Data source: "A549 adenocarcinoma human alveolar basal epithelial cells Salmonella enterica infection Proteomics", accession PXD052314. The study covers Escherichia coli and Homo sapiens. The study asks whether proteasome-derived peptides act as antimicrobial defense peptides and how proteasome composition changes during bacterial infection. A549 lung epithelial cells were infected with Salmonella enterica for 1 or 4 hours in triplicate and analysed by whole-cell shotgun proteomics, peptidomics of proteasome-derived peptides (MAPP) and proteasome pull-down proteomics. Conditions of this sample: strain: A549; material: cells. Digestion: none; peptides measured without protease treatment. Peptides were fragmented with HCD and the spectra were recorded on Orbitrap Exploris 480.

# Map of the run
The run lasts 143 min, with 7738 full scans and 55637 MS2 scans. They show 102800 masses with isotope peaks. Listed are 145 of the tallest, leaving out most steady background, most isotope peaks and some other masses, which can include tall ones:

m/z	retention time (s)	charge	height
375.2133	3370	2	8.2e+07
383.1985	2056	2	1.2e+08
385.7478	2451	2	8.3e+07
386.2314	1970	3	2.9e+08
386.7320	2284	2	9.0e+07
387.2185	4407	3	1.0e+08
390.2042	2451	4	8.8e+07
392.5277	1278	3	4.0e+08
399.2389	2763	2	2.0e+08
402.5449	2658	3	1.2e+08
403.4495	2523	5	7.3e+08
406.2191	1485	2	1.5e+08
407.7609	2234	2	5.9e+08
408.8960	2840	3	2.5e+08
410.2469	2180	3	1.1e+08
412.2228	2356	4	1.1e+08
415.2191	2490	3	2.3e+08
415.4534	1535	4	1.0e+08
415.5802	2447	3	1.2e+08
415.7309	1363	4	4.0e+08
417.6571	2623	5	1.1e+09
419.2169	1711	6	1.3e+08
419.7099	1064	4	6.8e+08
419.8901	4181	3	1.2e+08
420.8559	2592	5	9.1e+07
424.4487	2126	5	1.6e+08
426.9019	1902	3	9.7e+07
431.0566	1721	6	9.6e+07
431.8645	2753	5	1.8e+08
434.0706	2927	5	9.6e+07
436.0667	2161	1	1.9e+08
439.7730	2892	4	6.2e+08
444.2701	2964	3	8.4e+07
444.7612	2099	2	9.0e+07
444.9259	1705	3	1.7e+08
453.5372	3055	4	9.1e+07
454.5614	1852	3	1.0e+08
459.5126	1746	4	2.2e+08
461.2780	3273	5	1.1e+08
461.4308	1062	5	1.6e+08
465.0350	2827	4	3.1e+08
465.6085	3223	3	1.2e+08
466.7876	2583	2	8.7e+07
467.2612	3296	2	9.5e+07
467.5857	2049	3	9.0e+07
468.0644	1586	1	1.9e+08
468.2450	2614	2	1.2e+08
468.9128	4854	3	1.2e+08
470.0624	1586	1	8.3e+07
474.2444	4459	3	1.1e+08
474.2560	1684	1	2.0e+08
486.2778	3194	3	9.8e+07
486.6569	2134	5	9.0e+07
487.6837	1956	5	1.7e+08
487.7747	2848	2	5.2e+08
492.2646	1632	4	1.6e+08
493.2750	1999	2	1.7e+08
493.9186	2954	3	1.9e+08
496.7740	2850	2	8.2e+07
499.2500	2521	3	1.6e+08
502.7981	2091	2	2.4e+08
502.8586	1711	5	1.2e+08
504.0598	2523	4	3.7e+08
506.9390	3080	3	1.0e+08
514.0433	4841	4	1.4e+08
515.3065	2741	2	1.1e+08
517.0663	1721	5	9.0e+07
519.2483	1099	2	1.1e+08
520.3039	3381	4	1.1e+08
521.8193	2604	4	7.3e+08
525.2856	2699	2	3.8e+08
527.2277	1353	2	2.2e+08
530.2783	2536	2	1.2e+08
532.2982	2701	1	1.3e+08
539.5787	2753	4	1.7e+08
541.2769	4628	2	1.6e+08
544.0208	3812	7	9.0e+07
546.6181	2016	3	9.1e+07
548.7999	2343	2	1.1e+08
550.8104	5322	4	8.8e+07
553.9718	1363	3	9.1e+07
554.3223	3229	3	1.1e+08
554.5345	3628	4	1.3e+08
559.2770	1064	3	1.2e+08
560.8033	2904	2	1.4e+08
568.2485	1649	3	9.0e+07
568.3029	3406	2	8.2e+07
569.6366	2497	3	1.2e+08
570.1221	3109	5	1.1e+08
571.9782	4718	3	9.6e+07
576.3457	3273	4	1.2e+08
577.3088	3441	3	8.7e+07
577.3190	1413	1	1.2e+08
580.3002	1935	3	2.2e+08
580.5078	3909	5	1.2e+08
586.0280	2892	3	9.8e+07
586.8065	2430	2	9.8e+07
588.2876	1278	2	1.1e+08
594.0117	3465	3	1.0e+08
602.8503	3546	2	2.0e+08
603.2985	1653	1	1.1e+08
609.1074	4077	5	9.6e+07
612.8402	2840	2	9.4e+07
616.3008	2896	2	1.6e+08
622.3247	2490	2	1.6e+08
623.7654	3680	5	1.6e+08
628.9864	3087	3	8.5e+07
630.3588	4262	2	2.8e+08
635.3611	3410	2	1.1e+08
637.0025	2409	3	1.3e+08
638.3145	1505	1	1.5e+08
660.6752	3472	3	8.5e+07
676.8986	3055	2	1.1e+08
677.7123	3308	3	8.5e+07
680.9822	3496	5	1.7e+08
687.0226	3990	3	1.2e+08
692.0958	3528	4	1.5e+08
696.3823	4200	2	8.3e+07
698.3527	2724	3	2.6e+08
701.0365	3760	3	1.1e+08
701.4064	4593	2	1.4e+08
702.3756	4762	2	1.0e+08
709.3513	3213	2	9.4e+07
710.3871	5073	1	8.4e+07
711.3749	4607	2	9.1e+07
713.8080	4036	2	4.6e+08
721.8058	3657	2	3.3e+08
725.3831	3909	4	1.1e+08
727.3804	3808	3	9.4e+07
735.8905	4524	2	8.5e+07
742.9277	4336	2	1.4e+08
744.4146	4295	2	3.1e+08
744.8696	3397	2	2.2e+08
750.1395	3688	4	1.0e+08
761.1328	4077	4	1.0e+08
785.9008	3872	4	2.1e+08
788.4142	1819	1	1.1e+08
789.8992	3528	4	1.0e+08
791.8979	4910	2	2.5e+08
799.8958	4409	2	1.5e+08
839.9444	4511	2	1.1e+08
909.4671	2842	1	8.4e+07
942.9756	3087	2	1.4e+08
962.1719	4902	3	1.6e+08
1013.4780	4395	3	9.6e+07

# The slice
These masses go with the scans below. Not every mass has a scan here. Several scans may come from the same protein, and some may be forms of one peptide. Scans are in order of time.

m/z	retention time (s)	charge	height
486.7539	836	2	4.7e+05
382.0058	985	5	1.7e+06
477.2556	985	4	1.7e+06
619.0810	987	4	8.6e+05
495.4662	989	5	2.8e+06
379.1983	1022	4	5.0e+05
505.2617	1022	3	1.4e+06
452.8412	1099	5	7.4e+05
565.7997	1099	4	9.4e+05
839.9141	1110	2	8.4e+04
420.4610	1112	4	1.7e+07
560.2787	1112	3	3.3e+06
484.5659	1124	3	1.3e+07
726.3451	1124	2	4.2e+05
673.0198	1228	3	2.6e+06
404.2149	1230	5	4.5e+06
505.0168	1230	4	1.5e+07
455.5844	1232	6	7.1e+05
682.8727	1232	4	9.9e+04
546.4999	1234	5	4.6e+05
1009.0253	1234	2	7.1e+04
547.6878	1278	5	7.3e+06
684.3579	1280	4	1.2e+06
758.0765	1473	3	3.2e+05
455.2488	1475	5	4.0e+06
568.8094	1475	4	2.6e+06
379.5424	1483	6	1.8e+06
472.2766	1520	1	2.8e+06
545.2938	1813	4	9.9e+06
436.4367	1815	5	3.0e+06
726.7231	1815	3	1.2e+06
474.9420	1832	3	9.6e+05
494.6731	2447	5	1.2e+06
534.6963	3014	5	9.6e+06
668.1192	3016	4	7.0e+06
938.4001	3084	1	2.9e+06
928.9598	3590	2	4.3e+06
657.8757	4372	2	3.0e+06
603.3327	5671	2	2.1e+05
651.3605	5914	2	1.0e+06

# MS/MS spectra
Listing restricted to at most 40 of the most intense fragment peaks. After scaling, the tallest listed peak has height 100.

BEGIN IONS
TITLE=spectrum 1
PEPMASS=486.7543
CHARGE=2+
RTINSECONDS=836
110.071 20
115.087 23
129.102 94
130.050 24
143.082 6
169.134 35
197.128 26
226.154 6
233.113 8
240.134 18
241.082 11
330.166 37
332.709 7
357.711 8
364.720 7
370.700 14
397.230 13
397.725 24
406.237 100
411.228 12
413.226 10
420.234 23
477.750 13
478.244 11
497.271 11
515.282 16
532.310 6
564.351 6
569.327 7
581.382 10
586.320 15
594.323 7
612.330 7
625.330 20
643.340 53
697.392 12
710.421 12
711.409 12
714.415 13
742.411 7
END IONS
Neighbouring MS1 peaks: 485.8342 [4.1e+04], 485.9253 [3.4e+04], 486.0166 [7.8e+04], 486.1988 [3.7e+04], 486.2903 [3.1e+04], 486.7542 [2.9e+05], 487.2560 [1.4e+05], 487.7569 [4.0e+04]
Candidate peptides:
* [Acetyl]-SEKKQPVD (confidence 0.99)
Source protein: 26S proteasome complex subunit SEM1 (SEM1, P60896)
Ions assigned: 130.050 (b1) | 169.134 (internal-PV-CO) | 197.128 (internal-PV) | 233.113 (y2) | 241.082 (b2-H2O) | 330.166 (y3) | 357.711 (y6^2) | 370.700 (b6^2) | 411.228 (b7-H2O^2) | 413.226 (y7-H2O^2) | 420.234 (b7^2) | 477.750 (precursor-H2O^2) | 478.244 (precursor-NH3^2) | 497.271 (b4-H2O) | 515.282 (b4) | 586.320 (y5) | 625.330 (b5-H2O) | 643.340 (b5) | 697.392 (y6-NH3) | 714.415 (y6)

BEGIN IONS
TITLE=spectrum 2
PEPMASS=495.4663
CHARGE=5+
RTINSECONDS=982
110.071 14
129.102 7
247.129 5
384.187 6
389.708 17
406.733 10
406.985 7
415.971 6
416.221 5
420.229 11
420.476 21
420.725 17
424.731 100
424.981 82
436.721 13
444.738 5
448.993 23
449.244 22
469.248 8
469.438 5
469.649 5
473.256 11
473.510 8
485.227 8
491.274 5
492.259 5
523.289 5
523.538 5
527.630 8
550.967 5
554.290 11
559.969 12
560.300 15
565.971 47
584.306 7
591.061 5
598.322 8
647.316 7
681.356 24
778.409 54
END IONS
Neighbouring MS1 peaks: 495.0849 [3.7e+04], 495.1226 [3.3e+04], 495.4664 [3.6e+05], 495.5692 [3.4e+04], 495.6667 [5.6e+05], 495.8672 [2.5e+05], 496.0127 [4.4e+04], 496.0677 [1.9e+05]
Candidate peptides:
* GRSRSAQEPARKKQDPPVTHDL (confidence 0.90)
Source protein: DnaJ homolog subfamily B member 1 (DNAJB1, P25685)
Ions assigned: 110.071 (H immonium) | 247.129 (y2) | 384.187 (y3) | 389.708 (y7^2) | 436.721 (b8^2) | 527.630 (b14^3) | 565.971 (b15^3) | 584.306 (y5) | 598.322 (b16^3) | 647.316 (internal-PPVTHD) | 681.356 (y6) | 778.409 (y7)

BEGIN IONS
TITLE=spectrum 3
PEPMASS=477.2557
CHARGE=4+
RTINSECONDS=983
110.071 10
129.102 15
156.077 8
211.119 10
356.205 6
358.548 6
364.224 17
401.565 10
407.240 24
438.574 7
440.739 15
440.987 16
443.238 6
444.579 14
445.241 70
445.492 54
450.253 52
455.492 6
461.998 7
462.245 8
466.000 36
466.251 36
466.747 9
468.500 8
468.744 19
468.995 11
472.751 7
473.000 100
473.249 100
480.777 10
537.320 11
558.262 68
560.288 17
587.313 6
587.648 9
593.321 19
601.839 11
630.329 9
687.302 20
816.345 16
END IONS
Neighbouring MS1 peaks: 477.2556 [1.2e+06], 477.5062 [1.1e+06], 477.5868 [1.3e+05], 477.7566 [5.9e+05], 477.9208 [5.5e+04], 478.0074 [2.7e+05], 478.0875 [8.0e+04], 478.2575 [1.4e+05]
Candidate peptides:
* ARGASDEEIKRAYRRQ (confidence 0.90)
Source protein: DnaJ homolog subfamily B member 1 (DNAJB1, P25685)
Ions assigned: 211.119 (b2-NH3) | 356.205 (b4) | 364.224 (y8^3) | 407.240 (y9^3) | 443.238 (b5) | 450.253 (y10^3) | 472.751 (precursor-H2O^4) | 473.000 (precursor-NH3^4) | 473.249 (precursor-NH3^4+i) | 480.777 (y7-NH3^2) | 537.320 (y8-NH3^2) | 558.262 (b6) | 560.288 (y14^3) | 587.313 (b15^3) | 587.648 (b15^3+i) | 601.839 (y9-NH3^2) | 687.302 (b7) | 816.345 (b8)

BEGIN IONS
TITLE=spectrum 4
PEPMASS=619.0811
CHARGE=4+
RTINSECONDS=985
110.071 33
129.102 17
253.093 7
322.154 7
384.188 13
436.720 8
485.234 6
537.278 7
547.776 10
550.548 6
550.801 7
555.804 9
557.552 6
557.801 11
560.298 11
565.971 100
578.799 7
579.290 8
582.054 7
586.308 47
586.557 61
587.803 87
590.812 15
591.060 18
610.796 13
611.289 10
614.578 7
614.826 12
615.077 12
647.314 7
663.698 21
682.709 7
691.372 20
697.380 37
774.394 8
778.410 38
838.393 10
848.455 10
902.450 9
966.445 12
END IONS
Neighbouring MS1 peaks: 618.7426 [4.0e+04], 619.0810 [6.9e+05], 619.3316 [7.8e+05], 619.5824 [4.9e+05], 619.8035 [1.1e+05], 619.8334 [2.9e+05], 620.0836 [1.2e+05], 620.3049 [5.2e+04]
The same neutral mass as scan 2, in a different charge state and at about the same time. Recurring here: scan 2's b8^2, b15^3, y3 and y7.
Candidate peptides:
* GRSRSAQEPARKKQDPPVTHDL (confidence 0.60)
Source protein: DnaJ homolog subfamily B member 1 (DNAJB1, P25685), if the peptide is right
Ions assigned: 110.071 (H immonium) | 384.188 (y3) | 436.720 (b8^2) | 485.234 (y4) | 565.971 (b15^3) | 614.578 (precursor-H2O^4) | 614.826 (precursor-NH3^4) | 615.077 (precursor-NH3^4+i) | 647.314 (internal-PPVTHD) | 663.698 (b18^3) | 697.380 (b19^3) | 778.410 (y7) | 848.455 (b15^2)

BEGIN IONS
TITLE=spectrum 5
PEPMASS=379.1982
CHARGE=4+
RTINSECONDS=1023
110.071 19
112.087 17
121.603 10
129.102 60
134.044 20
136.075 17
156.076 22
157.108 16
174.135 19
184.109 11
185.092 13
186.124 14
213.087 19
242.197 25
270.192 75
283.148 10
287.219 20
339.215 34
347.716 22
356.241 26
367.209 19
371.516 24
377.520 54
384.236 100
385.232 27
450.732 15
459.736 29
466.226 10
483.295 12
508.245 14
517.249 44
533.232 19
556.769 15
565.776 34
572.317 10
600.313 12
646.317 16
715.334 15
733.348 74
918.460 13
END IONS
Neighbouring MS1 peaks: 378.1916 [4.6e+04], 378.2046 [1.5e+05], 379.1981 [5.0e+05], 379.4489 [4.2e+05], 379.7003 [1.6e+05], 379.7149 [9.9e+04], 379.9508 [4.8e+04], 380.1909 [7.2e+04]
Candidate peptides:
* RLNPDGKSIRNED (confidence 0.99)
Source protein: DnaJ homolog subfamily B member 1 (DNAJB1, P25685)
Ions assigned: 112.087 (R-NH3 immonium) | 134.044 (y1) | 184.109 (b3-NH3^2) | 185.092 (internal-PD-CO) | 186.124 (internal-GK) | 213.087 (internal-PD) | 242.197 (a2) | 270.192 (b2) | 356.241 (a3) | 367.209 (b3-NH3) | 377.520 (y10^3) | 384.236 (b3) | 450.732 (y8-H2O^2) | 459.736 (y8^2) | 508.245 (y9-H2O^2) | 517.249 (y9^2) | 533.232 (y4) | 556.769 (y10-H2O^2) | 565.776 (y10^2) | 646.317 (y5) | 715.334 (y6-H2O) | 733.348 (y6) | 918.460 (y8)

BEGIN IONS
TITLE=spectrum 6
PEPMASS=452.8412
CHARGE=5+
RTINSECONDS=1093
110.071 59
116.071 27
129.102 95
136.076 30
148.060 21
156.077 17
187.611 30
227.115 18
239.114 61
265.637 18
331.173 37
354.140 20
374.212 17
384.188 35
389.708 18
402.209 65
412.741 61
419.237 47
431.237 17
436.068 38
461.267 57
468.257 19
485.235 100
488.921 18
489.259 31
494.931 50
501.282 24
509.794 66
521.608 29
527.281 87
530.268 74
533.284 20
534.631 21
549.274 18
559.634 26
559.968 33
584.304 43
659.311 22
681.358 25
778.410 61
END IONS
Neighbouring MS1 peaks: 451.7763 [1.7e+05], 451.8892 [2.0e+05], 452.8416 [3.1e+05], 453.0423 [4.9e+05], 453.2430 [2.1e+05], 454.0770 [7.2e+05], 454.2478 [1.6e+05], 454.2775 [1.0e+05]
Against scan 2, this peptide measures about 213.13 Da lighter. Shared peaks include that scan's y3, y5, y6, y7 and y7^2. Shifted by that mass, divided by the ion's charge: that scan's b15^3 to 494.931 (b13^3 here), b16^3 to 527.281 (b14^3 here).
Candidate peptides:
* SRSAQEPARKKQDPPVTHDL (confidence 0.90)
Source protein: DnaJ homolog subfamily B member 1 (DNAJB1, P25685)
Ions assigned: 110.071 (H immonium) | 227.115 (b2-NH3) | 239.114 (internal-TH) | 265.637 (b5^2) | 331.173 (b3) | 354.140 (internal-THD) | 374.212 (a4) | 384.188 (y3) | 389.708 (y7^2) | 402.209 (b4) | 485.235 (y4) | 494.931 (b13^3) | 527.281 (b14^3) | 530.268 (b5) | 534.631 (y14^3) | 559.634 (b15^3) | 559.968 (b15^3+i) | 584.304 (y5) | 659.311 (b6) | 681.358 (y6) | 778.410 (y7)

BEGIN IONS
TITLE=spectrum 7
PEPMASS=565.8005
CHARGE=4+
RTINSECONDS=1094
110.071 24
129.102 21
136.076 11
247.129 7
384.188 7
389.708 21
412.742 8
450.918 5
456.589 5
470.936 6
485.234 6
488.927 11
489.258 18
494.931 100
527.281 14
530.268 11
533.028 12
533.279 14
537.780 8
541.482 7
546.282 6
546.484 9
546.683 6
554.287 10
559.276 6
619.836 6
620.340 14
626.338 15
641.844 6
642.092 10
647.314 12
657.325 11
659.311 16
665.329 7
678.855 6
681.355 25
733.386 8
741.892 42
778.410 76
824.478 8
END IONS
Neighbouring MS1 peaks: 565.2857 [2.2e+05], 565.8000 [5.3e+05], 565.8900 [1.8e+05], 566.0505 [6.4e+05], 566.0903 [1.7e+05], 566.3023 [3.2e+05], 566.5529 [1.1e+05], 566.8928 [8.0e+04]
Same neutral mass as scan 6, at another charge and at about the same time. Recurring here: scan 6's b6, b13^3, b14^3, y3, y4, y6, y7 and y7^2.
Candidate peptides:
* SRSAQEPARKKQDPPVTHDL (confidence 0.90)
Source protein: DnaJ homolog subfamily B member 1 (DNAJB1, P25685)
Ions assigned: 110.071 (H immonium) | 247.129 (y2) | 384.188 (y3) | 389.708 (y7^2) | 456.589 (b12^3) | 485.234 (y4) | 494.931 (b13^3) | 527.281 (b14^3) | 530.268 (b5) | 626.338 (b17^3) | 647.314 (internal-PPVTHD) | 659.311 (b6) | 681.355 (y6) | 741.892 (b13^2) | 778.410 (y7)

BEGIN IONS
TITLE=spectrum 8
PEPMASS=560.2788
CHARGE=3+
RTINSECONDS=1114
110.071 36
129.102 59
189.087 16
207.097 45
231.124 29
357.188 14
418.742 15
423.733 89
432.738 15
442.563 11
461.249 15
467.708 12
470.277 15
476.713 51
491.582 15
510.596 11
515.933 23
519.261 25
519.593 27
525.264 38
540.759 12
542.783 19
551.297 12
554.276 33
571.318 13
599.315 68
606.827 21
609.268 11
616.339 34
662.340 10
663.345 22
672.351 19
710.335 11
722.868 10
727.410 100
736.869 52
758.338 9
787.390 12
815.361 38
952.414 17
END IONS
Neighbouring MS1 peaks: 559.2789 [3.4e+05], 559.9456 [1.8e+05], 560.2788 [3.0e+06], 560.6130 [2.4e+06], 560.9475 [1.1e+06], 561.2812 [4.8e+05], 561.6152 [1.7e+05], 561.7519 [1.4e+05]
Candidate peptides:
* RAELEKHGYKMETS (confidence 0.99)
Source protein: 26S proteasome complex subunit SEM1 (SEM1, P60896)
Ions assigned: 110.071 (H immonium) | 189.087 (y2-H2O) | 207.097 (y2) | 357.188 (b3) | 423.733 (b7-H2O^2) | 432.738 (b7^2) | 461.249 (b8^2) | 467.708 (y8-H2O^2) | 470.277 (b4) | 476.713 (y8^2) | 540.759 (y9^2) | 542.783 (b9^2) | 554.276 (precursor-H2O^3) | 571.318 (a5) | 599.315 (b5) | 606.827 (b10^2) | 663.345 (b11-H2O^2) | 672.351 (b11^2) | 727.410 (b6) | 736.869 (b12^2) | 758.338 (y6) | 787.390 (b13^2) | 815.361 (y7) | 952.414 (y8)

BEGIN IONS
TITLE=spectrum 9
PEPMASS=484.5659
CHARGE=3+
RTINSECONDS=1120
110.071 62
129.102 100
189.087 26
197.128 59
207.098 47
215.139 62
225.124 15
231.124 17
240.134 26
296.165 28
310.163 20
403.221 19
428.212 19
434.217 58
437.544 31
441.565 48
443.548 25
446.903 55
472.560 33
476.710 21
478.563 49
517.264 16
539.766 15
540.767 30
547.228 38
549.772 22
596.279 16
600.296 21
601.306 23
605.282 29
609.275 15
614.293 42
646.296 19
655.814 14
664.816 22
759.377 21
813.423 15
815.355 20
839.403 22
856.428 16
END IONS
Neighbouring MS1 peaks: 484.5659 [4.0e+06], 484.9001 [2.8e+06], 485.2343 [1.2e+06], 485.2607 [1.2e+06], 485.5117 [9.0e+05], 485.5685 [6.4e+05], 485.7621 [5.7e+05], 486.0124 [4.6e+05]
Against scan 8, this peptide measures about 227.14 Da lighter. Recurring here: that scan's y2, y7, y8^2 and y9^2.
Candidate peptides:
* ELEKHGYKMETS (confidence 0.90)
Source protein: 26S proteasome complex subunit SEM1 (SEM1, P60896)
Ions assigned: 110.071 (H immonium) | 189.087 (y2-H2O) | 207.098 (y2) | 215.139 (a2) | 225.124 (b2-H2O) | 310.163 (b5-H2O^2) | 476.710 (y8^2) | 478.563 (precursor-H2O^3) | 540.767 (y9^2) | 549.772 (b9-H2O^2) | 596.279 (y10-H2O^2) | 605.282 (y10^2) | 614.293 (b10-H2O^2) | 664.816 (b11-H2O^2) | 815.355 (y7) | 839.403 (b7-H2O)

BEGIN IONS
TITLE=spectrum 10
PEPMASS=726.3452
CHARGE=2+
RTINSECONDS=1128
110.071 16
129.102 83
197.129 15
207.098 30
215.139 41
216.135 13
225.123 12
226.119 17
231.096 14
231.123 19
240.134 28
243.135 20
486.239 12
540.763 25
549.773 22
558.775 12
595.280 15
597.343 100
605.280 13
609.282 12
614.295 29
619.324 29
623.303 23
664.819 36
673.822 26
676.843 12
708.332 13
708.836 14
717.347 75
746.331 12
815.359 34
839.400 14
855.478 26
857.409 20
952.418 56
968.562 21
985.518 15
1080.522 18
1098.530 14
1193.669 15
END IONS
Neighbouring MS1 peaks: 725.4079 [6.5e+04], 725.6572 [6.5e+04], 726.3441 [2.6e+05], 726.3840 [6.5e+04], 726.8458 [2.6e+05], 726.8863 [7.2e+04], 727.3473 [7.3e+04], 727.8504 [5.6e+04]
The same neutral mass as scan 9, in a different charge state and at about the same time. The peaks in common include that scan's y2, y7, y9^2 and y10^2.
Candidate peptides:
* ELEKHGYKMETS (confidence 0.99)
Source protein: 26S proteasome complex subunit SEM1 (SEM1, P60896)
Ions assigned: 110.071 (H immonium) | 207.098 (y2) | 215.139 (a2) | 225.123 (b2-H2O) | 231.096 (internal-ET) | 243.135 (b2) | 540.763 (y9^2) | 549.773 (b9-H2O^2) | 558.775 (b9^2) | 595.280 (y5) | 605.280 (y10^2) | 614.295 (b10-H2O^2) | 619.324 (b5-H2O) | 623.303 (b10^2) | 664.819 (b11-H2O^2) | 673.822 (b11^2) | 717.347 (precursor-H2O^2) | 815.359 (y7) | 839.400 (b7-H2O) | 857.409 (b7) | 952.418 (y8) | 985.518 (b8) | 1080.522 (y9) | 1098.530 (b9-H2O)

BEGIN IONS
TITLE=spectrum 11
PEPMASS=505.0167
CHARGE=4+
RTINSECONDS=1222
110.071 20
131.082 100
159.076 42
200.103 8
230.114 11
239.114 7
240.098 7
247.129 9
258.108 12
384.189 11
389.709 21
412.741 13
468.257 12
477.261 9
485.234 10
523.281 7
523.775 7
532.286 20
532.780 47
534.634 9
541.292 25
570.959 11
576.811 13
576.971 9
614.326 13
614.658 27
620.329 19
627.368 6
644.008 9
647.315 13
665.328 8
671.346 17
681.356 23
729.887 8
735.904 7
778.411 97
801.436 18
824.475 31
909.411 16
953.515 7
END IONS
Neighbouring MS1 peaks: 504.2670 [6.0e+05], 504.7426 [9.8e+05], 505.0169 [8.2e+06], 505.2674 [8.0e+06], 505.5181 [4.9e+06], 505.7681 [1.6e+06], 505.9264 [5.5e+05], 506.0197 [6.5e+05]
Compared with scan 6, the neutral mass is about 243.13 Da lighter. The peaks in common include scan 6's y3, y4, y6, y7, y7^2 and y14^3. Moved by the same mass: that scan's b4 to 159.076 (b2 here).
Candidate peptides:
* SAQEPARKKQDPPVTHDL (confidence 0.90)
Source protein: DnaJ homolog subfamily B member 1 (DNAJB1, P25685)
Ions assigned: 110.071 (H immonium) | 131.082 (a2) | 159.076 (b2) | 200.103 (internal-AQ) | 230.114 (internal-QE-CO) | 239.114 (internal-TH) | 240.098 (internal-QE-H2O) | 247.129 (y2) | 258.108 (internal-QE) | 384.189 (y3) | 389.709 (y7^2) | 485.234 (y4) | 532.286 (internal-PPVTH) | 534.634 (y14^3) | 620.329 (b11^2) | 644.008 (y17^3) | 647.315 (internal-PPVTHD) | 681.356 (y6) | 778.411 (y7) | 801.436 (y14^2)

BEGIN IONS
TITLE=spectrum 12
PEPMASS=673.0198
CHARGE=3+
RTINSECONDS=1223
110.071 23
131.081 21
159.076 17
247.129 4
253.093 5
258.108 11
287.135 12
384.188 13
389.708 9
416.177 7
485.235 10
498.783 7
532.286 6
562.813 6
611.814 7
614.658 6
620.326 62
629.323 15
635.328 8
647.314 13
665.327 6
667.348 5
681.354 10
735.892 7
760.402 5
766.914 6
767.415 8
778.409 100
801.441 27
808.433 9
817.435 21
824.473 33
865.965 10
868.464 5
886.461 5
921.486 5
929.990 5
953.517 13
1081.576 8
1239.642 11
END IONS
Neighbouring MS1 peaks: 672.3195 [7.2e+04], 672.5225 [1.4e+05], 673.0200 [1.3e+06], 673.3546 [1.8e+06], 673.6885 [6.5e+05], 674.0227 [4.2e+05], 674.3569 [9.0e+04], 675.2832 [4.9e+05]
The same neutral mass as scan 11, at another charge and at about the same time. The peaks in common include that scan's b11^2, y2, y3, y4, y6, y7, y7^2 and y14^2.
Candidate peptides:
* SAQEPARKKQDPPVTHDL (confidence 0.99)
Source protein: DnaJ homolog subfamily B member 1 (DNAJB1, P25685)
Ions assigned: 110.071 (H immonium) | 131.081 (a2) | 159.076 (b2) | 247.129 (y2) | 253.093 (internal-HD) | 258.108 (internal-QE) | 287.135 (b3) | 384.188 (y3) | 389.708 (y7^2) | 416.177 (b4) | 485.235 (y4) | 498.783 (b9^2) | 532.286 (internal-PPVTH) | 562.813 (b10^2) | 611.814 (b11-NH3^2) | 620.326 (b11^2) | 647.314 (internal-PPVTHD) | 667.348 (precursor-NH3^3) | 681.354 (y6) | 760.402 (y7-H2O) | 766.914 (b14^2) | 767.415 (b14^2+i) | 778.409 (y7) | 801.441 (y14^2) | 808.433 (b15-H2O^2) | 817.435 (b15^2) | 865.965 (y15^2) | 868.464 (b8) | 921.486 (y16-NH3^2) | 929.990 (y16^2) | 1239.642 (b11)

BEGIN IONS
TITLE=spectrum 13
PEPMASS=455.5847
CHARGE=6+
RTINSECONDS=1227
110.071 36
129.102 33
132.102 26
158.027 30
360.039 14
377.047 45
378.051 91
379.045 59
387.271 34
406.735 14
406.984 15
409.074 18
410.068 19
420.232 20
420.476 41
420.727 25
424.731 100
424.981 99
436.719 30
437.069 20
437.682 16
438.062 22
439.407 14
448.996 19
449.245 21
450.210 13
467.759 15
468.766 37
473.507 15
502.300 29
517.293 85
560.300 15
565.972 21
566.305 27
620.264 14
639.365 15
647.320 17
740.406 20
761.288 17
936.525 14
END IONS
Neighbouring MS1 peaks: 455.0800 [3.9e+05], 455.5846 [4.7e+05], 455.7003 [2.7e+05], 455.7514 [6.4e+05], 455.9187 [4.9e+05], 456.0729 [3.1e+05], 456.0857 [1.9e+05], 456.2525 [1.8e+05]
Relative to scan 2, this peptide measures about 255.17 Da heavier. The peaks in common include that scan's b8^2 and b15^3. Moved by the same mass, divided by the ion's charge: that scan's y2 to 502.300 (y4 here), y3 to 639.365 (y5 here), y6 to 936.525 (y8 here), y7^2 to 517.293 (y9^2 here).
Candidate peptides:
* GRSRSAQEPARKKQDPPVTHDLRV (confidence 0.90)
Source protein: DnaJ homolog subfamily B member 1 (DNAJB1, P25685)
Ions assigned: 110.071 (H immonium) | 387.271 (y3) | 436.719 (b8^2) | 468.766 (y8^2) | 502.300 (y4) | 517.293 (y9^2) | 565.972 (b15^3) | 566.305 (b15^3+i) | 639.365 (y5) | 647.320 (internal-PPVTHD) | 740.406 (y6) | 936.525 (y8)

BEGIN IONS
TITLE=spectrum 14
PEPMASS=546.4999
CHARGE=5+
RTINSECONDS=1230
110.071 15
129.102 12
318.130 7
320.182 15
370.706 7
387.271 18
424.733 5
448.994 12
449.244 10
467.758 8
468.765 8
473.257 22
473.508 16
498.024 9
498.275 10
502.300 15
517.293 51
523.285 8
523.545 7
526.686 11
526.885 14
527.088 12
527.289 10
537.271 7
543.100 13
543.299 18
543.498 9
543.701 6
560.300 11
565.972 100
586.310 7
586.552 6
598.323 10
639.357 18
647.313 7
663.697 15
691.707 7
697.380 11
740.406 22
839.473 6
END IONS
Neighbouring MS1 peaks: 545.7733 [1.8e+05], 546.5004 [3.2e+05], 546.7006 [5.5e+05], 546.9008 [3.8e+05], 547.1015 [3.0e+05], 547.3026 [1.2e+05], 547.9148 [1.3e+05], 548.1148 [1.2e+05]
The same neutral mass as scan 13, at another charge and at about the same time. Recurring here: scan 13's b15^3, y3, y4, y5, y6, y8^2 and y9^2.
Candidate peptides:
* GRSRSAQEPARKKQDPPVTHDLRV (confidence 0.90)
Source protein: DnaJ homolog subfamily B member 1 (DNAJB1, P25685)
Ions assigned: 110.071 (H immonium) | 320.182 (y5^2) | 370.706 (y6^2) | 387.271 (y3) | 468.765 (y8^2) | 502.300 (y4) | 517.293 (y9^2) | 543.100 (precursor-NH3^5) | 543.299 (precursor-NH3^5+i) | 543.498 (precursor-NH3^5+2i) | 543.701 (precursor-NH3^5+3i) | 565.972 (b15^3) | 598.323 (b16^3) | 639.357 (y5) | 647.313 (internal-PPVTHD) | 663.697 (b18^3) | 697.380 (b19^3) | 740.406 (y6) | 839.473 (y7)

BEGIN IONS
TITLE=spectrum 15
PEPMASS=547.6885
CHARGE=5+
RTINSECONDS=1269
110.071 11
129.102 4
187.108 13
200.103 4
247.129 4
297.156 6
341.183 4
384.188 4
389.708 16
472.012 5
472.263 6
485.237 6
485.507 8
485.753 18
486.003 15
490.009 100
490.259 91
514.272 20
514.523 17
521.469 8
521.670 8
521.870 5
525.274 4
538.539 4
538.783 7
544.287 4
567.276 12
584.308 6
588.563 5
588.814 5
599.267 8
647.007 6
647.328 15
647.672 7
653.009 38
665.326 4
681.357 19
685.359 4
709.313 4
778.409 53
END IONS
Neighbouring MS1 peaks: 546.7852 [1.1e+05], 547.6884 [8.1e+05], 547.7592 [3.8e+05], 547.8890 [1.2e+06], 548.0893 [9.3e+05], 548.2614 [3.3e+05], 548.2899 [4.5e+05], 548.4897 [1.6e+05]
Against scan 2, the neutral mass is about 261.11 Da heavier. Shared peaks include that scan's y2, y3, y5, y6, y7 and y7^2. Shifted by that mass, divided by the ion's charge: that scan's b8^2 to 567.276 (b10^2 here), b15^3 to 653.009 (b17^3 here), b16^3 to 685.359 (b18^3 here).
Candidate peptides:
* NFGRSRSAQEPARKKQDPPVTHDL (confidence 0.90)
Source protein: DnaJ homolog subfamily B member 1 (DNAJB1, P25685)
Ions assigned: 110.071 (H immonium) | 247.129 (y2) | 341.183 (y6^2) | 384.188 (y3) | 389.708 (y7^2) | 485.237 (y4) | 544.287 (precursor-NH3^5) | 567.276 (b10^2) | 584.308 (y5) | 653.009 (b17^3) | 681.357 (y6) | 685.359 (b18^3) | 778.409 (y7)

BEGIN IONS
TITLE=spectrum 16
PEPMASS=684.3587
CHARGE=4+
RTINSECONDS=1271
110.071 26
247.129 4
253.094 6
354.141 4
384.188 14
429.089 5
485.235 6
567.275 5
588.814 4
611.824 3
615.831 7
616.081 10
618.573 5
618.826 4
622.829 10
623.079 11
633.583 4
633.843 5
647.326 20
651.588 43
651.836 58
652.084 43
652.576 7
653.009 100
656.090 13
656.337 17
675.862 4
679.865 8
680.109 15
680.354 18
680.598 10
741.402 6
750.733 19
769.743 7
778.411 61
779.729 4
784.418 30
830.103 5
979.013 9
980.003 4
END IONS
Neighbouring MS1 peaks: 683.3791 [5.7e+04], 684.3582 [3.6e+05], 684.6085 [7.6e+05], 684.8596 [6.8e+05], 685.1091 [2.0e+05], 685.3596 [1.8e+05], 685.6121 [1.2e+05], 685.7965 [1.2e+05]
The same neutral mass as scan 15, in a different charge state and at about the same time. Shared peaks include that scan's b10^2, b17^3, y2, y3, y4 and y7.
Candidate peptides:
* NFGRSRSAQEPARKKQDPPVTHDL (confidence 0.60)
Source protein: DnaJ homolog subfamily B member 1 (DNAJB1, P25685), if the peptide is right
Ions assigned: 110.071 (H immonium) | 247.129 (y2) | 253.094 (internal-HD) | 354.141 (internal-THD) | 384.188 (y3) | 485.235 (y4) | 567.275 (b10^2) | 653.009 (b17^3) | 680.109 (precursor-NH3^4) | 680.354 (precursor-NH3^4+i) | 680.598 (precursor-NH3^4+2i) | 750.733 (b20^3) | 778.411 (y7) | 784.418 (b21^3) | 830.103 (b22^3) | 979.013 (b17^2)

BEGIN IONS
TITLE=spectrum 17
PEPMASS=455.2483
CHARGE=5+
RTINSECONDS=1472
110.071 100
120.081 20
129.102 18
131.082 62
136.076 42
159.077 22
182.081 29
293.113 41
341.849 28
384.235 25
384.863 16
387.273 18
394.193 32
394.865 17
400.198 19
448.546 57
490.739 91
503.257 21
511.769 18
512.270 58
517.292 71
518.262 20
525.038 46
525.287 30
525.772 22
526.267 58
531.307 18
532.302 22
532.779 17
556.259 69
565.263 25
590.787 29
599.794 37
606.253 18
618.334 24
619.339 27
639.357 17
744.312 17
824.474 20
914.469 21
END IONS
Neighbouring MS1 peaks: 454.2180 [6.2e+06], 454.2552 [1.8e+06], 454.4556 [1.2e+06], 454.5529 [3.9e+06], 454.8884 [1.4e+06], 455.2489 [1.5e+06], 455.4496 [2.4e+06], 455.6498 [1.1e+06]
Compared with scan 11, this peptide measures about 255.17 Da heavier. Shared peaks include that scan's b2. Moved by the same mass, divided by the ion's charge: scan 11's y3 to 639.357 (y5 here), y7^2 to 517.292 (y9^2 here).
Candidate peptides:
* SAQEPARKKQDPPVTHDLRV (confidence 0.60)
Source protein: DnaJ homolog subfamily B member 1 (DNAJB1, P25685), if the peptide is right
Ions assigned: 110.071 (H immonium) | 131.082 (a2) | 159.077 (b2) | 387.273 (y3) | 517.292 (y9^2) | 639.357 (y5)
Probable second peptide in the scan: RLNFSHGTHEY [z=3] - 182.081 (y1) | 384.235 (b3) | 531.307 (b4) | 606.253 (y5) | 618.334 (b5)

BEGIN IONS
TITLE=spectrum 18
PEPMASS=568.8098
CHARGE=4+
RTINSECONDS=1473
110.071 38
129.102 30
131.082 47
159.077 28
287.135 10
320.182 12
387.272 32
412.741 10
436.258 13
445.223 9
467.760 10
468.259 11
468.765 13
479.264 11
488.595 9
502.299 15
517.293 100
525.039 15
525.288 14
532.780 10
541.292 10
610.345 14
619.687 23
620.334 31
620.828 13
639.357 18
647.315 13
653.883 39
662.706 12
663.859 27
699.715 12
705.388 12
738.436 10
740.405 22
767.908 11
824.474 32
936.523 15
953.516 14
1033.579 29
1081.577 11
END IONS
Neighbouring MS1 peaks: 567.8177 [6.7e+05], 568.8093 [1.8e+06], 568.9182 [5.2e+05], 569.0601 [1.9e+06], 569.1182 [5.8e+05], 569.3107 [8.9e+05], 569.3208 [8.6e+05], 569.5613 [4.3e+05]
Compared with scan 11, this peptide measures about 255.17 Da heavier. Recurring here: scan 11's b2. Shifted by that mass: that scan's y2 to 502.299 (y4 here), y3 to 639.357 (y5 here), y4 to 740.405 (y6 here), y6 to 936.523 (y8 here), y7 to 1033.579 (y9 here).
Candidate peptides:
* SAQEPARKKQDPPVTHDLRV (confidence 0.90)
Source protein: DnaJ homolog subfamily B member 1 (DNAJB1, P25685)
Ions assigned: 110.071 (H immonium) | 131.082 (a2) | 159.077 (b2) | 287.135 (b3) | 320.182 (y5^2) | 387.272 (y3) | 468.765 (y8^2) | 502.299 (y4) | 517.293 (y9^2) | 619.687 (y16^3) | 639.357 (y5) | 647.315 (internal-PPVTHD) | 662.706 (y17^3) | 705.388 (y18^3) | 740.405 (y6) | 936.523 (y8) | 1033.579 (y9)

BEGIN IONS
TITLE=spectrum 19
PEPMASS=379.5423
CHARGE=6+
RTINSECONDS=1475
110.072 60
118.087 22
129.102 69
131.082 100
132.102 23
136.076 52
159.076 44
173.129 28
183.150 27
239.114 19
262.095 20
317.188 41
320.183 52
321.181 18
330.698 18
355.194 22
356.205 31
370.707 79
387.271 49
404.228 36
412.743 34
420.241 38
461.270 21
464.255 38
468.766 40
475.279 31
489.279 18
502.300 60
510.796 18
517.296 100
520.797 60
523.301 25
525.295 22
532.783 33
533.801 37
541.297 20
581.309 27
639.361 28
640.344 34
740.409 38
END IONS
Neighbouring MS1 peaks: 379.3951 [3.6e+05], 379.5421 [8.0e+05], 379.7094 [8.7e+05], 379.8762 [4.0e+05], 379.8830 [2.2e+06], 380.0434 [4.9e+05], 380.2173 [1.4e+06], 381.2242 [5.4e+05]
The same neutral mass as scan 18, in a different charge state and at about the same time. Shared peaks include scan 18's b2, y3, y4, y5, y5^2, y6, y8^2 and y9^2.
Candidate peptides:
* SAQEPARKKQDPPVTHDLRV (confidence 0.90)
Source protein: DnaJ homolog subfamily B member 1 (DNAJB1, P25685)
Ions assigned: 110.072 (H immonium) | 118.087 (y1) | 131.082 (a2) | 159.076 (b2) | 239.114 (internal-TH) | 320.183 (y5^2) | 370.707 (y6^2) | 387.271 (y3) | 420.241 (y7^2) | 468.766 (y8^2) | 502.300 (y4) | 517.296 (y9^2) | 639.361 (y5) | 740.409 (y6)

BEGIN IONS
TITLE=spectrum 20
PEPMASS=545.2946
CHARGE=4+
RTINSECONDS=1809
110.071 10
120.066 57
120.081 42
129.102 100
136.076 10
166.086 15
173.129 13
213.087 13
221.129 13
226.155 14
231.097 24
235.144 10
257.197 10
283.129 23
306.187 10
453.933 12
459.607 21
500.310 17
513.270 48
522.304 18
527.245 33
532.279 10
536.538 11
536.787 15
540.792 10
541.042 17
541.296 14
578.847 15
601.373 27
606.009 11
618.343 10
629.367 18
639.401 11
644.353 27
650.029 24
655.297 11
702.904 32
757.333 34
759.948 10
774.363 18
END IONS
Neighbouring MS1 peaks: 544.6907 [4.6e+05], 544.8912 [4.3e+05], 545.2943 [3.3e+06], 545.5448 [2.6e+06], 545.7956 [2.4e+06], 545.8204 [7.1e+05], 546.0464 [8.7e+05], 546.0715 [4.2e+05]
Candidate peptides:
* KKGWKEGTKITFPKEGDQT (confidence 0.90)
Source protein: DnaJ homolog subfamily B member 1 (DNAJB1, P25685)
Ions assigned: 120.066 (y1) | 120.081 (F immonium) | 129.102 (b2^2) | 226.155 (internal-PK) | 231.097 (y2-NH3) | 257.197 (b2) | 306.187 (b5-NH3^2) | 513.270 (y18^4) | 522.304 (b9^2) | 527.245 (internal-PKEGD) | 540.792 (precursor-H2O^4) | 541.042 (precursor-NH3^4) | 541.296 (precursor-NH3^4+i) | 578.847 (b10^2) | 606.009 (b16^3) | 629.367 (b11^2) | 644.353 (b17^3) | 702.904 (b12^2) | 757.333 (y7-NH3) | 774.363 (y7)

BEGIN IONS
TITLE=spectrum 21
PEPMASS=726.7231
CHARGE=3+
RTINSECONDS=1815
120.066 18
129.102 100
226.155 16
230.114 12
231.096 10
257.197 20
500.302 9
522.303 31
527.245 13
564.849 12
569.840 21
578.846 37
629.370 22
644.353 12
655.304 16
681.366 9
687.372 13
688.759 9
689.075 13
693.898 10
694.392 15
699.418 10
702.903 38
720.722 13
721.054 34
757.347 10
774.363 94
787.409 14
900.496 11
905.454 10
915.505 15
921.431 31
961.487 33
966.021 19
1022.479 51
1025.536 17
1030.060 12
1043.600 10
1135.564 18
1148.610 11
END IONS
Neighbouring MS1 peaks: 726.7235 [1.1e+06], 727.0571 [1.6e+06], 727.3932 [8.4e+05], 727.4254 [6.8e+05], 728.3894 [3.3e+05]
Same neutral mass as scan 20, in a different charge state and at about the same time. Shared peaks include scan 20's b2, b2^2, b9^2, b10^2, b11^2, b12^2, y1 and y7.
Candidate peptides:
* KKGWKEGTKITFPKEGDQT (confidence 0.99)
Source protein: DnaJ homolog subfamily B member 1 (DNAJB1, P25685)
Ions assigned: 120.066 (y1) | 129.102 (b2^2) | 226.155 (internal-PK) | 230.114 (y2-H2O) | 231.096 (y2-NH3) | 257.197 (b2) | 500.302 (b4) | 522.303 (b9^2) | 527.245 (internal-PKEGD) | 569.840 (b10-H2O^2) | 578.846 (b10^2) | 629.370 (b11^2) | 655.304 (internal-PKEGDQ) | 693.898 (b12-H2O^2) | 694.392 (b12-NH3^2) | 702.903 (b12^2) | 720.722 (precursor-H2O^3) | 721.054 (precursor-NH3^3) | 774.363 (y7) | 915.505 (b8) | 921.431 (y8) | 961.487 (y17^2) | 966.021 (b17^2) | 1022.479 (y9) | 1025.536 (y18^2) | 1030.060 (b18^2) | 1043.600 (b9) | 1135.564 (y10)

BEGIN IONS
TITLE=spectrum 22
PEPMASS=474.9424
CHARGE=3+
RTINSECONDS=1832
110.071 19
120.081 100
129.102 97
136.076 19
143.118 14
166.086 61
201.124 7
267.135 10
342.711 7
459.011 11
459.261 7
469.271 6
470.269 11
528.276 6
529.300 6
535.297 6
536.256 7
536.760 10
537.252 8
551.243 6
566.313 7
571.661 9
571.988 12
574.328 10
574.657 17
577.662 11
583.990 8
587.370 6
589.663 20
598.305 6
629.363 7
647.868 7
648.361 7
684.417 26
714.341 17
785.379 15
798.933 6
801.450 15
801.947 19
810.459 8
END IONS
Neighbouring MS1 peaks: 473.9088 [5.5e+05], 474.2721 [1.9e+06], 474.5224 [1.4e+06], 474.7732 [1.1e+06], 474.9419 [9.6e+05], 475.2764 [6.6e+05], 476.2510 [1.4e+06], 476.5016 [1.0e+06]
Compared with scan 21, this peptide measures about 755.34 Da lighter. Recurring here: scan 21's b2^2 and b11^2. Moved by the same mass, divided by the ion's charge: that scan's y8 to 166.086 (y1 here), y9 to 267.135 (y2 here), y18^2 to 647.868 (y11^2 here).
Candidate peptides:
* KKGWKEGTKITF (confidence 0.90)
Source protein: DnaJ homolog subfamily B member 1 (DNAJB1, P25685) (or a close relative)
Ions assigned: 120.081 (F immonium) | 129.102 (b2^2) | 166.086 (y1) | 267.135 (y2) | 469.271 (precursor-NH3^3) | 629.363 (b11^2) | 647.868 (y11^2)

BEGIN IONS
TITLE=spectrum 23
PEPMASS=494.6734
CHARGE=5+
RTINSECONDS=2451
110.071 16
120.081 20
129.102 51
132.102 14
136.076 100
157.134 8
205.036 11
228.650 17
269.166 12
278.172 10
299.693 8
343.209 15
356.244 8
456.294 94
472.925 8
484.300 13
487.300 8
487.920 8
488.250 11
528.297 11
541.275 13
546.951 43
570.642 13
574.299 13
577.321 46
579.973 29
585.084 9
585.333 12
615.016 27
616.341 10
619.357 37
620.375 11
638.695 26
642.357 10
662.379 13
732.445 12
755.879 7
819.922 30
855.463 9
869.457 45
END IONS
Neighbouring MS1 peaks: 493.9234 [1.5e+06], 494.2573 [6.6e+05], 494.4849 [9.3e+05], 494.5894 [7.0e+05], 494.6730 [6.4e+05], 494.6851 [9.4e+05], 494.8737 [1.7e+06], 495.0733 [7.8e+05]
Candidate peptides:
* KDKPHNIFKRDGSDVIYPARI (confidence 0.90)
Source protein: DnaJ homolog subfamily B member 1 (DNAJB1, P25685)
Ions assigned: 110.071 (H immonium) | 120.081 (F immonium) | 132.102 (y1) | 136.076 (Y immonium) | 228.650 (y4^2) | 456.294 (y4) | 546.951 (b14^3) | 579.973 (b15^3) | 619.357 (y5) | 732.445 (y6) | 819.922 (b14^2) | 869.457 (b15^2)

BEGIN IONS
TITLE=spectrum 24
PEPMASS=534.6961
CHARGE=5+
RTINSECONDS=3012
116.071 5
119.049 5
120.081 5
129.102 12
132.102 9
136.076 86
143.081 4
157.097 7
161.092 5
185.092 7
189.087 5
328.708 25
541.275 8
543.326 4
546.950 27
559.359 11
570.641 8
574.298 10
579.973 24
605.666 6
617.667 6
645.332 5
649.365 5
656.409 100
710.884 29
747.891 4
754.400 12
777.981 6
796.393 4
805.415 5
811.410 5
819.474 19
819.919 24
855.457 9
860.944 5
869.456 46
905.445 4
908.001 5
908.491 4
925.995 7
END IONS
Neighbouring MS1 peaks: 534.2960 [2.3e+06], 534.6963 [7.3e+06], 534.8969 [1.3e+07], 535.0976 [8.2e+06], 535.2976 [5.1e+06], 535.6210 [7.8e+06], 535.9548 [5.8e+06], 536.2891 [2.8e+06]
Compared with scan 23, this peptide measures about 200.11 Da heavier. Shared peaks include scan 23's b14^2, b14^3, b15^2, b15^3 and y1. Shifted by that mass, divided by the ion's charge: that scan's y4 to 656.409 (y6 here), y4^2 to 328.708 (y6^2 here), y5 to 819.474 (y7 here).
Candidate peptides:
* KDKPHNIFKRDGSDVIYPARISL (confidence 0.90)
Source protein: DnaJ homolog subfamily B member 1 (DNAJB1, P25685)
Ions assigned: 120.081 (F immonium) | 132.102 (y1) | 136.076 (Y immonium) | 157.097 (b4^3) | 328.708 (y6^2) | 546.950 (b14^3) | 559.359 (y5) | 579.973 (b15^3) | 617.667 (b16^3) | 656.409 (y6) | 811.410 (b14-NH3^2) | 819.474 (y7) | 819.919 (b14^2) | 860.944 (b15-NH3^2) | 869.456 (b15^2) | 925.995 (b16^2)

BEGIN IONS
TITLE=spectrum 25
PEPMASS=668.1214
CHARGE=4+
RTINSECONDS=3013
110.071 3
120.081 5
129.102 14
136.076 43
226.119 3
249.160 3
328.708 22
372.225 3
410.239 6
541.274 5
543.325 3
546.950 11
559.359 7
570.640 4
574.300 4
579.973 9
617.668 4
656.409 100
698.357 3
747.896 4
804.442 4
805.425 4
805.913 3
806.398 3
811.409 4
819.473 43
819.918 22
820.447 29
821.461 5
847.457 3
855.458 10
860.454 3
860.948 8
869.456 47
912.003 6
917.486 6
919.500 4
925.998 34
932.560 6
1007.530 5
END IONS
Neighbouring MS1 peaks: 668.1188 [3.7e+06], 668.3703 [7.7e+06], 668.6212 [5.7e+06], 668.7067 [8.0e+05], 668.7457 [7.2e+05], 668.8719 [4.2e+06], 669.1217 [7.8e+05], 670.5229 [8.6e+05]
Same neutral mass as scan 24, in a different charge state and at about the same time. Recurring here: that scan's b15^2, b15^3, b16^2, b16^3, y5, y6, y6^2 and y7.
Candidate peptides:
* KDKPHNIFKRDGSDVIYPARISL (confidence 0.90)
Source protein: DnaJ homolog subfamily B member 1 (DNAJB1, P25685)
Ions assigned: 110.071 (H immonium) | 120.081 (F immonium) | 136.076 (Y immonium) | 226.119 (b2-H2O) | 328.708 (y6^2) | 372.225 (b3) | 410.239 (y7^2) | 546.950 (b14^3) | 559.359 (y5) | 579.973 (b15^3) | 617.668 (b16^3) | 656.409 (y6) | 811.409 (b14-NH3^2) | 819.473 (y7) | 819.918 (b14^2) | 860.454 (b15-H2O^2) | 860.948 (b15-NH3^2) | 869.456 (b15^2) | 917.486 (b16-NH3^2) | 925.998 (b16^2) | 932.560 (y8) | 1007.530 (b17^2)

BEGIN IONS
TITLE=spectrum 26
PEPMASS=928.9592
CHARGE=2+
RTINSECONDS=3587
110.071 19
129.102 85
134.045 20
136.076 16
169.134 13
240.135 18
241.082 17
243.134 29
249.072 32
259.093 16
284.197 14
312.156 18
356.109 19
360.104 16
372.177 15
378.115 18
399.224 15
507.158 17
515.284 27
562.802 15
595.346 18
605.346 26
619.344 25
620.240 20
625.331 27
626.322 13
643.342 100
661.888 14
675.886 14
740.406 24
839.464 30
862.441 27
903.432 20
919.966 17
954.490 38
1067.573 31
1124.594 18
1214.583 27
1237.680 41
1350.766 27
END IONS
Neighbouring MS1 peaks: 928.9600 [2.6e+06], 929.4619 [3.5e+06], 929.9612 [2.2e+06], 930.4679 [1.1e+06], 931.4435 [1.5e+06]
Relative to scan 1, the neutral mass is about 884.41 Da heavier. Shared peaks include that scan's b4 and b5. Shifted by that mass, divided by the ion's charge: that scan's b7^2 to 862.441 (b15^2 here), y3 to 1214.583 (y11 here).
Candidate peptides:
* [Acetyl]-SEKKQPVDLGLLEEDD (confidence 0.99)
Source protein: 26S proteasome complex subunit SEM1 (SEM1, P60896)
Ions assigned: 134.045 (y1) | 241.082 (b2-H2O) | 243.134 (internal-LE) | 249.072 (y2) | 259.093 (b2) | 284.197 (internal-LGL) | 312.156 (internal-PVD) | 360.104 (y3-H2O) | 372.177 (internal-LEE) | 378.115 (y3) | 399.224 (internal-DLGL) | 507.158 (y4) | 515.284 (b4) | 562.802 (b10^2) | 595.346 (internal-PVDLGL) | 619.344 (b11^2) | 620.240 (y5) | 625.331 (b5-H2O) | 643.342 (b5) | 675.886 (b12^2) | 839.464 (b7) | 862.441 (b15^2) | 903.432 (y8) | 954.490 (b8) | 1067.573 (b9) | 1124.594 (b10) | 1214.583 (y11) | 1237.680 (b11) | 1350.766 (b12)

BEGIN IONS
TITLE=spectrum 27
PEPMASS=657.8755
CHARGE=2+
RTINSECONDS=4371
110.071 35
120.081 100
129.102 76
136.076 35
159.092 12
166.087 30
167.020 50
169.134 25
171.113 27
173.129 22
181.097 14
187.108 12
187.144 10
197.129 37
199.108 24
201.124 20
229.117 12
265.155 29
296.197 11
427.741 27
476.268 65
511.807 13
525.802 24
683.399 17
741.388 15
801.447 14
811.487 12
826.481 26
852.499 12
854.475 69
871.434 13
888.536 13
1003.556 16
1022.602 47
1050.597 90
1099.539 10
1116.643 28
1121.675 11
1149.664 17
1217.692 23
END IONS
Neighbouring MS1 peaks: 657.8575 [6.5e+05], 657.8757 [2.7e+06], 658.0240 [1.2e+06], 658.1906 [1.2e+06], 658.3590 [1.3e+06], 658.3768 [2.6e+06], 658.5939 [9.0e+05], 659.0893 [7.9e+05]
Candidate peptides:
* PTLDGRTIPVVF (confidence 0.99)
Source protein: DnaJ homolog subfamily B member 1 (DNAJB1, P25685)
Ions assigned: 120.081 (F immonium) | 166.087 (y1) | 169.134 (internal-PV-CO) | 171.113 (a2) | 181.097 (b2-H2O) | 197.129 (internal-PV) | 199.108 (b2) | 201.124 (internal-LD-CO) | 229.117 (internal-LD) | 265.155 (y2) | 296.197 (internal-PVV) | 427.741 (b8^2) | 476.268 (b9^2) | 525.802 (b10^2) | 741.388 (b7) | 826.481 (a8) | 854.475 (b8) | 888.536 (y8) | 1003.556 (y9) | 1022.602 (a10) | 1050.597 (b10) | 1116.643 (y10) | 1121.675 (a11) | 1149.664 (b11) | 1217.692 (y11)

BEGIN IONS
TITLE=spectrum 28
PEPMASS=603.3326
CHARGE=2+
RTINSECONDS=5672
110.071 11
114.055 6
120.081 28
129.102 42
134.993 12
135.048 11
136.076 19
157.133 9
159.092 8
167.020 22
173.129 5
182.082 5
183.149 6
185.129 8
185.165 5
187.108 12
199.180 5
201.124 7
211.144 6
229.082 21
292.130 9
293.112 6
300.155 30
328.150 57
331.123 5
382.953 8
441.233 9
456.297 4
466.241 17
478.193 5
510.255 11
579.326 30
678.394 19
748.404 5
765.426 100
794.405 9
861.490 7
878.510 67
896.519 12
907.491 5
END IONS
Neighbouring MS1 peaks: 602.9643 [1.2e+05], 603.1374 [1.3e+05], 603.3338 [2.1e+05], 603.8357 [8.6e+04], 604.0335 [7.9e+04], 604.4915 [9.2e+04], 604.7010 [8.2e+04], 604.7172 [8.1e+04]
Candidate peptides:
* [Acetyl]-ADVLSVLRQY (confidence 0.99)
Source protein: Parafibromin (CDC73, Q6P1J9)
Ions assigned: 114.055 (b1) | 136.076 (Y immonium) | 173.129 (internal-LS-CO) | 182.082 (y1) | 187.108 (internal-SV) | 201.124 (internal-LS) | 229.082 (b2) | 292.130 (y2-H2O) | 293.112 (y2-NH3) | 300.155 (a3) | 328.150 (b3) | 441.233 (b4) | 466.241 (y3) | 510.255 (b5-H2O) | 579.326 (y4) | 678.394 (y5) | 748.404 (y6-NH3) | 765.426 (y6) | 861.490 (y7-NH3) | 878.510 (y7) | 896.519 (b8)

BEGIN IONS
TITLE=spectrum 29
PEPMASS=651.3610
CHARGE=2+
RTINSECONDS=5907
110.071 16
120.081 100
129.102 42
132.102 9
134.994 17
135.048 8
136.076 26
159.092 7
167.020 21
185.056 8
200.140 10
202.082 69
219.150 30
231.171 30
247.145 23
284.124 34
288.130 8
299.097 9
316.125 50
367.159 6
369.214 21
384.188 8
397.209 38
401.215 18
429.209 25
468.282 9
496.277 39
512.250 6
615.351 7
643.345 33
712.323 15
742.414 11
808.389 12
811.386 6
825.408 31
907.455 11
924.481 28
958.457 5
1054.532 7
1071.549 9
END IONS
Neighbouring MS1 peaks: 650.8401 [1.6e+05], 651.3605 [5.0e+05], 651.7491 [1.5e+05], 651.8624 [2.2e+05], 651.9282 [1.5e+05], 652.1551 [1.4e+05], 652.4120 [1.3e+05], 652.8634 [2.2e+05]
Candidate peptides:
* SNNIPADIVFVL (confidence 0.98)
Source protein: DnaJ homolog subfamily B member 1 (DNAJB1, P25685)
Ions assigned: 120.081 (F immonium) | 132.102 (y1) | 185.056 (b2-NH3) | 202.082 (b2) | 219.150 (internal-VF-CO) | 231.171 (y2) | 247.145 (internal-VF) | 284.124 (internal-PAD) | 288.130 (a3) | 299.097 (b3-NH3) | 316.125 (b3) | 397.209 (internal-IPAD) | 401.215 (a4) | 429.209 (b4) | 496.277 (internal-PADIV) | 643.345 (internal-PADIVF) | 712.323 (b7) | 808.389 (b8-NH3) | 825.408 (b8) | 907.455 (b9-NH3) | 924.481 (b9) | 1071.549 (b10)

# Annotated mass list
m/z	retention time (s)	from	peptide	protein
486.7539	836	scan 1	[Acetyl]-SEKKQPVD	SEM1
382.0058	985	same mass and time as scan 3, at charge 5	ARGASDEEIKRAYRRQ	DNAJB1
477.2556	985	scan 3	ARGASDEEIKRAYRRQ	DNAJB1
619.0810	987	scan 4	GRSRSAQEPARKKQDPPVTHDL (uncertain)	DNAJB1, if the peptide is right
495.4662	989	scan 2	GRSRSAQEPARKKQDPPVTHDL	DNAJB1
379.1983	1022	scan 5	RLNPDGKSIRNED	DNAJB1
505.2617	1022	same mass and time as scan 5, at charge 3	RLNPDGKSIRNED	DNAJB1
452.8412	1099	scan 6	SRSAQEPARKKQDPPVTHDL	DNAJB1
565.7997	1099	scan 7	SRSAQEPARKKQDPPVTHDL	DNAJB1
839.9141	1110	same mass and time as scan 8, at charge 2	RAELEKHGYKMETS	SEM1
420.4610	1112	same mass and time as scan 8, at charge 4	RAELEKHGYKMETS	SEM1
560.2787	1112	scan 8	RAELEKHGYKMETS	SEM1
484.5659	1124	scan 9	ELEKHGYKMETS	SEM1
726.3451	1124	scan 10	ELEKHGYKMETS	SEM1
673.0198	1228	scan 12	SAQEPARKKQDPPVTHDL	DNAJB1
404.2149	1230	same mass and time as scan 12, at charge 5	SAQEPARKKQDPPVTHDL	DNAJB1
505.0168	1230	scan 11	SAQEPARKKQDPPVTHDL	DNAJB1
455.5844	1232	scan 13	GRSRSAQEPARKKQDPPVTHDLRV	DNAJB1
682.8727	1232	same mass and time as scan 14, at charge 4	GRSRSAQEPARKKQDPPVTHDLRV	DNAJB1
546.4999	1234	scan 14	GRSRSAQEPARKKQDPPVTHDLRV	DNAJB1
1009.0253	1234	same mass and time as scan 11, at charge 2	SAQEPARKKQDPPVTHDL	DNAJB1
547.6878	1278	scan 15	NFGRSRSAQEPARKKQDPPVTHDL	DNAJB1
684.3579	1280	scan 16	NFGRSRSAQEPARKKQDPPVTHDL (uncertain)	DNAJB1, if the peptide is right
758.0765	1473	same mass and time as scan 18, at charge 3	SAQEPARKKQDPPVTHDLRV	DNAJB1
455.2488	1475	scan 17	SAQEPARKKQDPPVTHDLRV (uncertain)	DNAJB1, if the peptide is right
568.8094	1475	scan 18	SAQEPARKKQDPPVTHDLRV	DNAJB1
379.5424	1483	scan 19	SAQEPARKKQDPPVTHDLRV	DNAJB1
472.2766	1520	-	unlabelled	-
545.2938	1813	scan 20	KKGWKEGTKITFPKEGDQT	DNAJB1
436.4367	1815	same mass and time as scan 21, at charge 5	KKGWKEGTKITFPKEGDQT	DNAJB1
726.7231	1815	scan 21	KKGWKEGTKITFPKEGDQT	DNAJB1
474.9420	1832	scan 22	KKGWKEGTKITF	DNAJB1 (or a close relative)
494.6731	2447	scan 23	KDKPHNIFKRDGSDVIYPARI	DNAJB1
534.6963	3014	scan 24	KDKPHNIFKRDGSDVIYPARISL	DNAJB1
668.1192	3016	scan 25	KDKPHNIFKRDGSDVIYPARISL	DNAJB1
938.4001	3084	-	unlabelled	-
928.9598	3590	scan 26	[Acetyl]-SEKKQPVDLGLLEEDD	SEM1
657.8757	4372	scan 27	PTLDGRTIPVVF	DNAJB1
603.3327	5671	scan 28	[Acetyl]-ADVLSVLRQY	CDC73
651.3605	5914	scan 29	SNNIPADIVFVL	DNAJB1

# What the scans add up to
- Scans 1, 8, 9, 10 and 26: 4 peptides of 26S proteasome complex subunit SEM1 (SEM1, P60896). These scans cover residues 2-17 and 57-70 of its 70 residues.
- Scans 2, 3, 5, 6, 7, 11, 12, 13, 14, 15, 18, 19, 20, 21, 22, 23, 24, 25, 27 and 29: 14 peptides of DnaJ homolog subfamily B member 1 (DNAJB1, P25685). These scans cover residues 12-27, 145-170, 189-201, 209-262 and 274-285 of its 340 residues. 1 of the peptides could also come from a close relative. Scans 4, 16 and 17 may belong here too.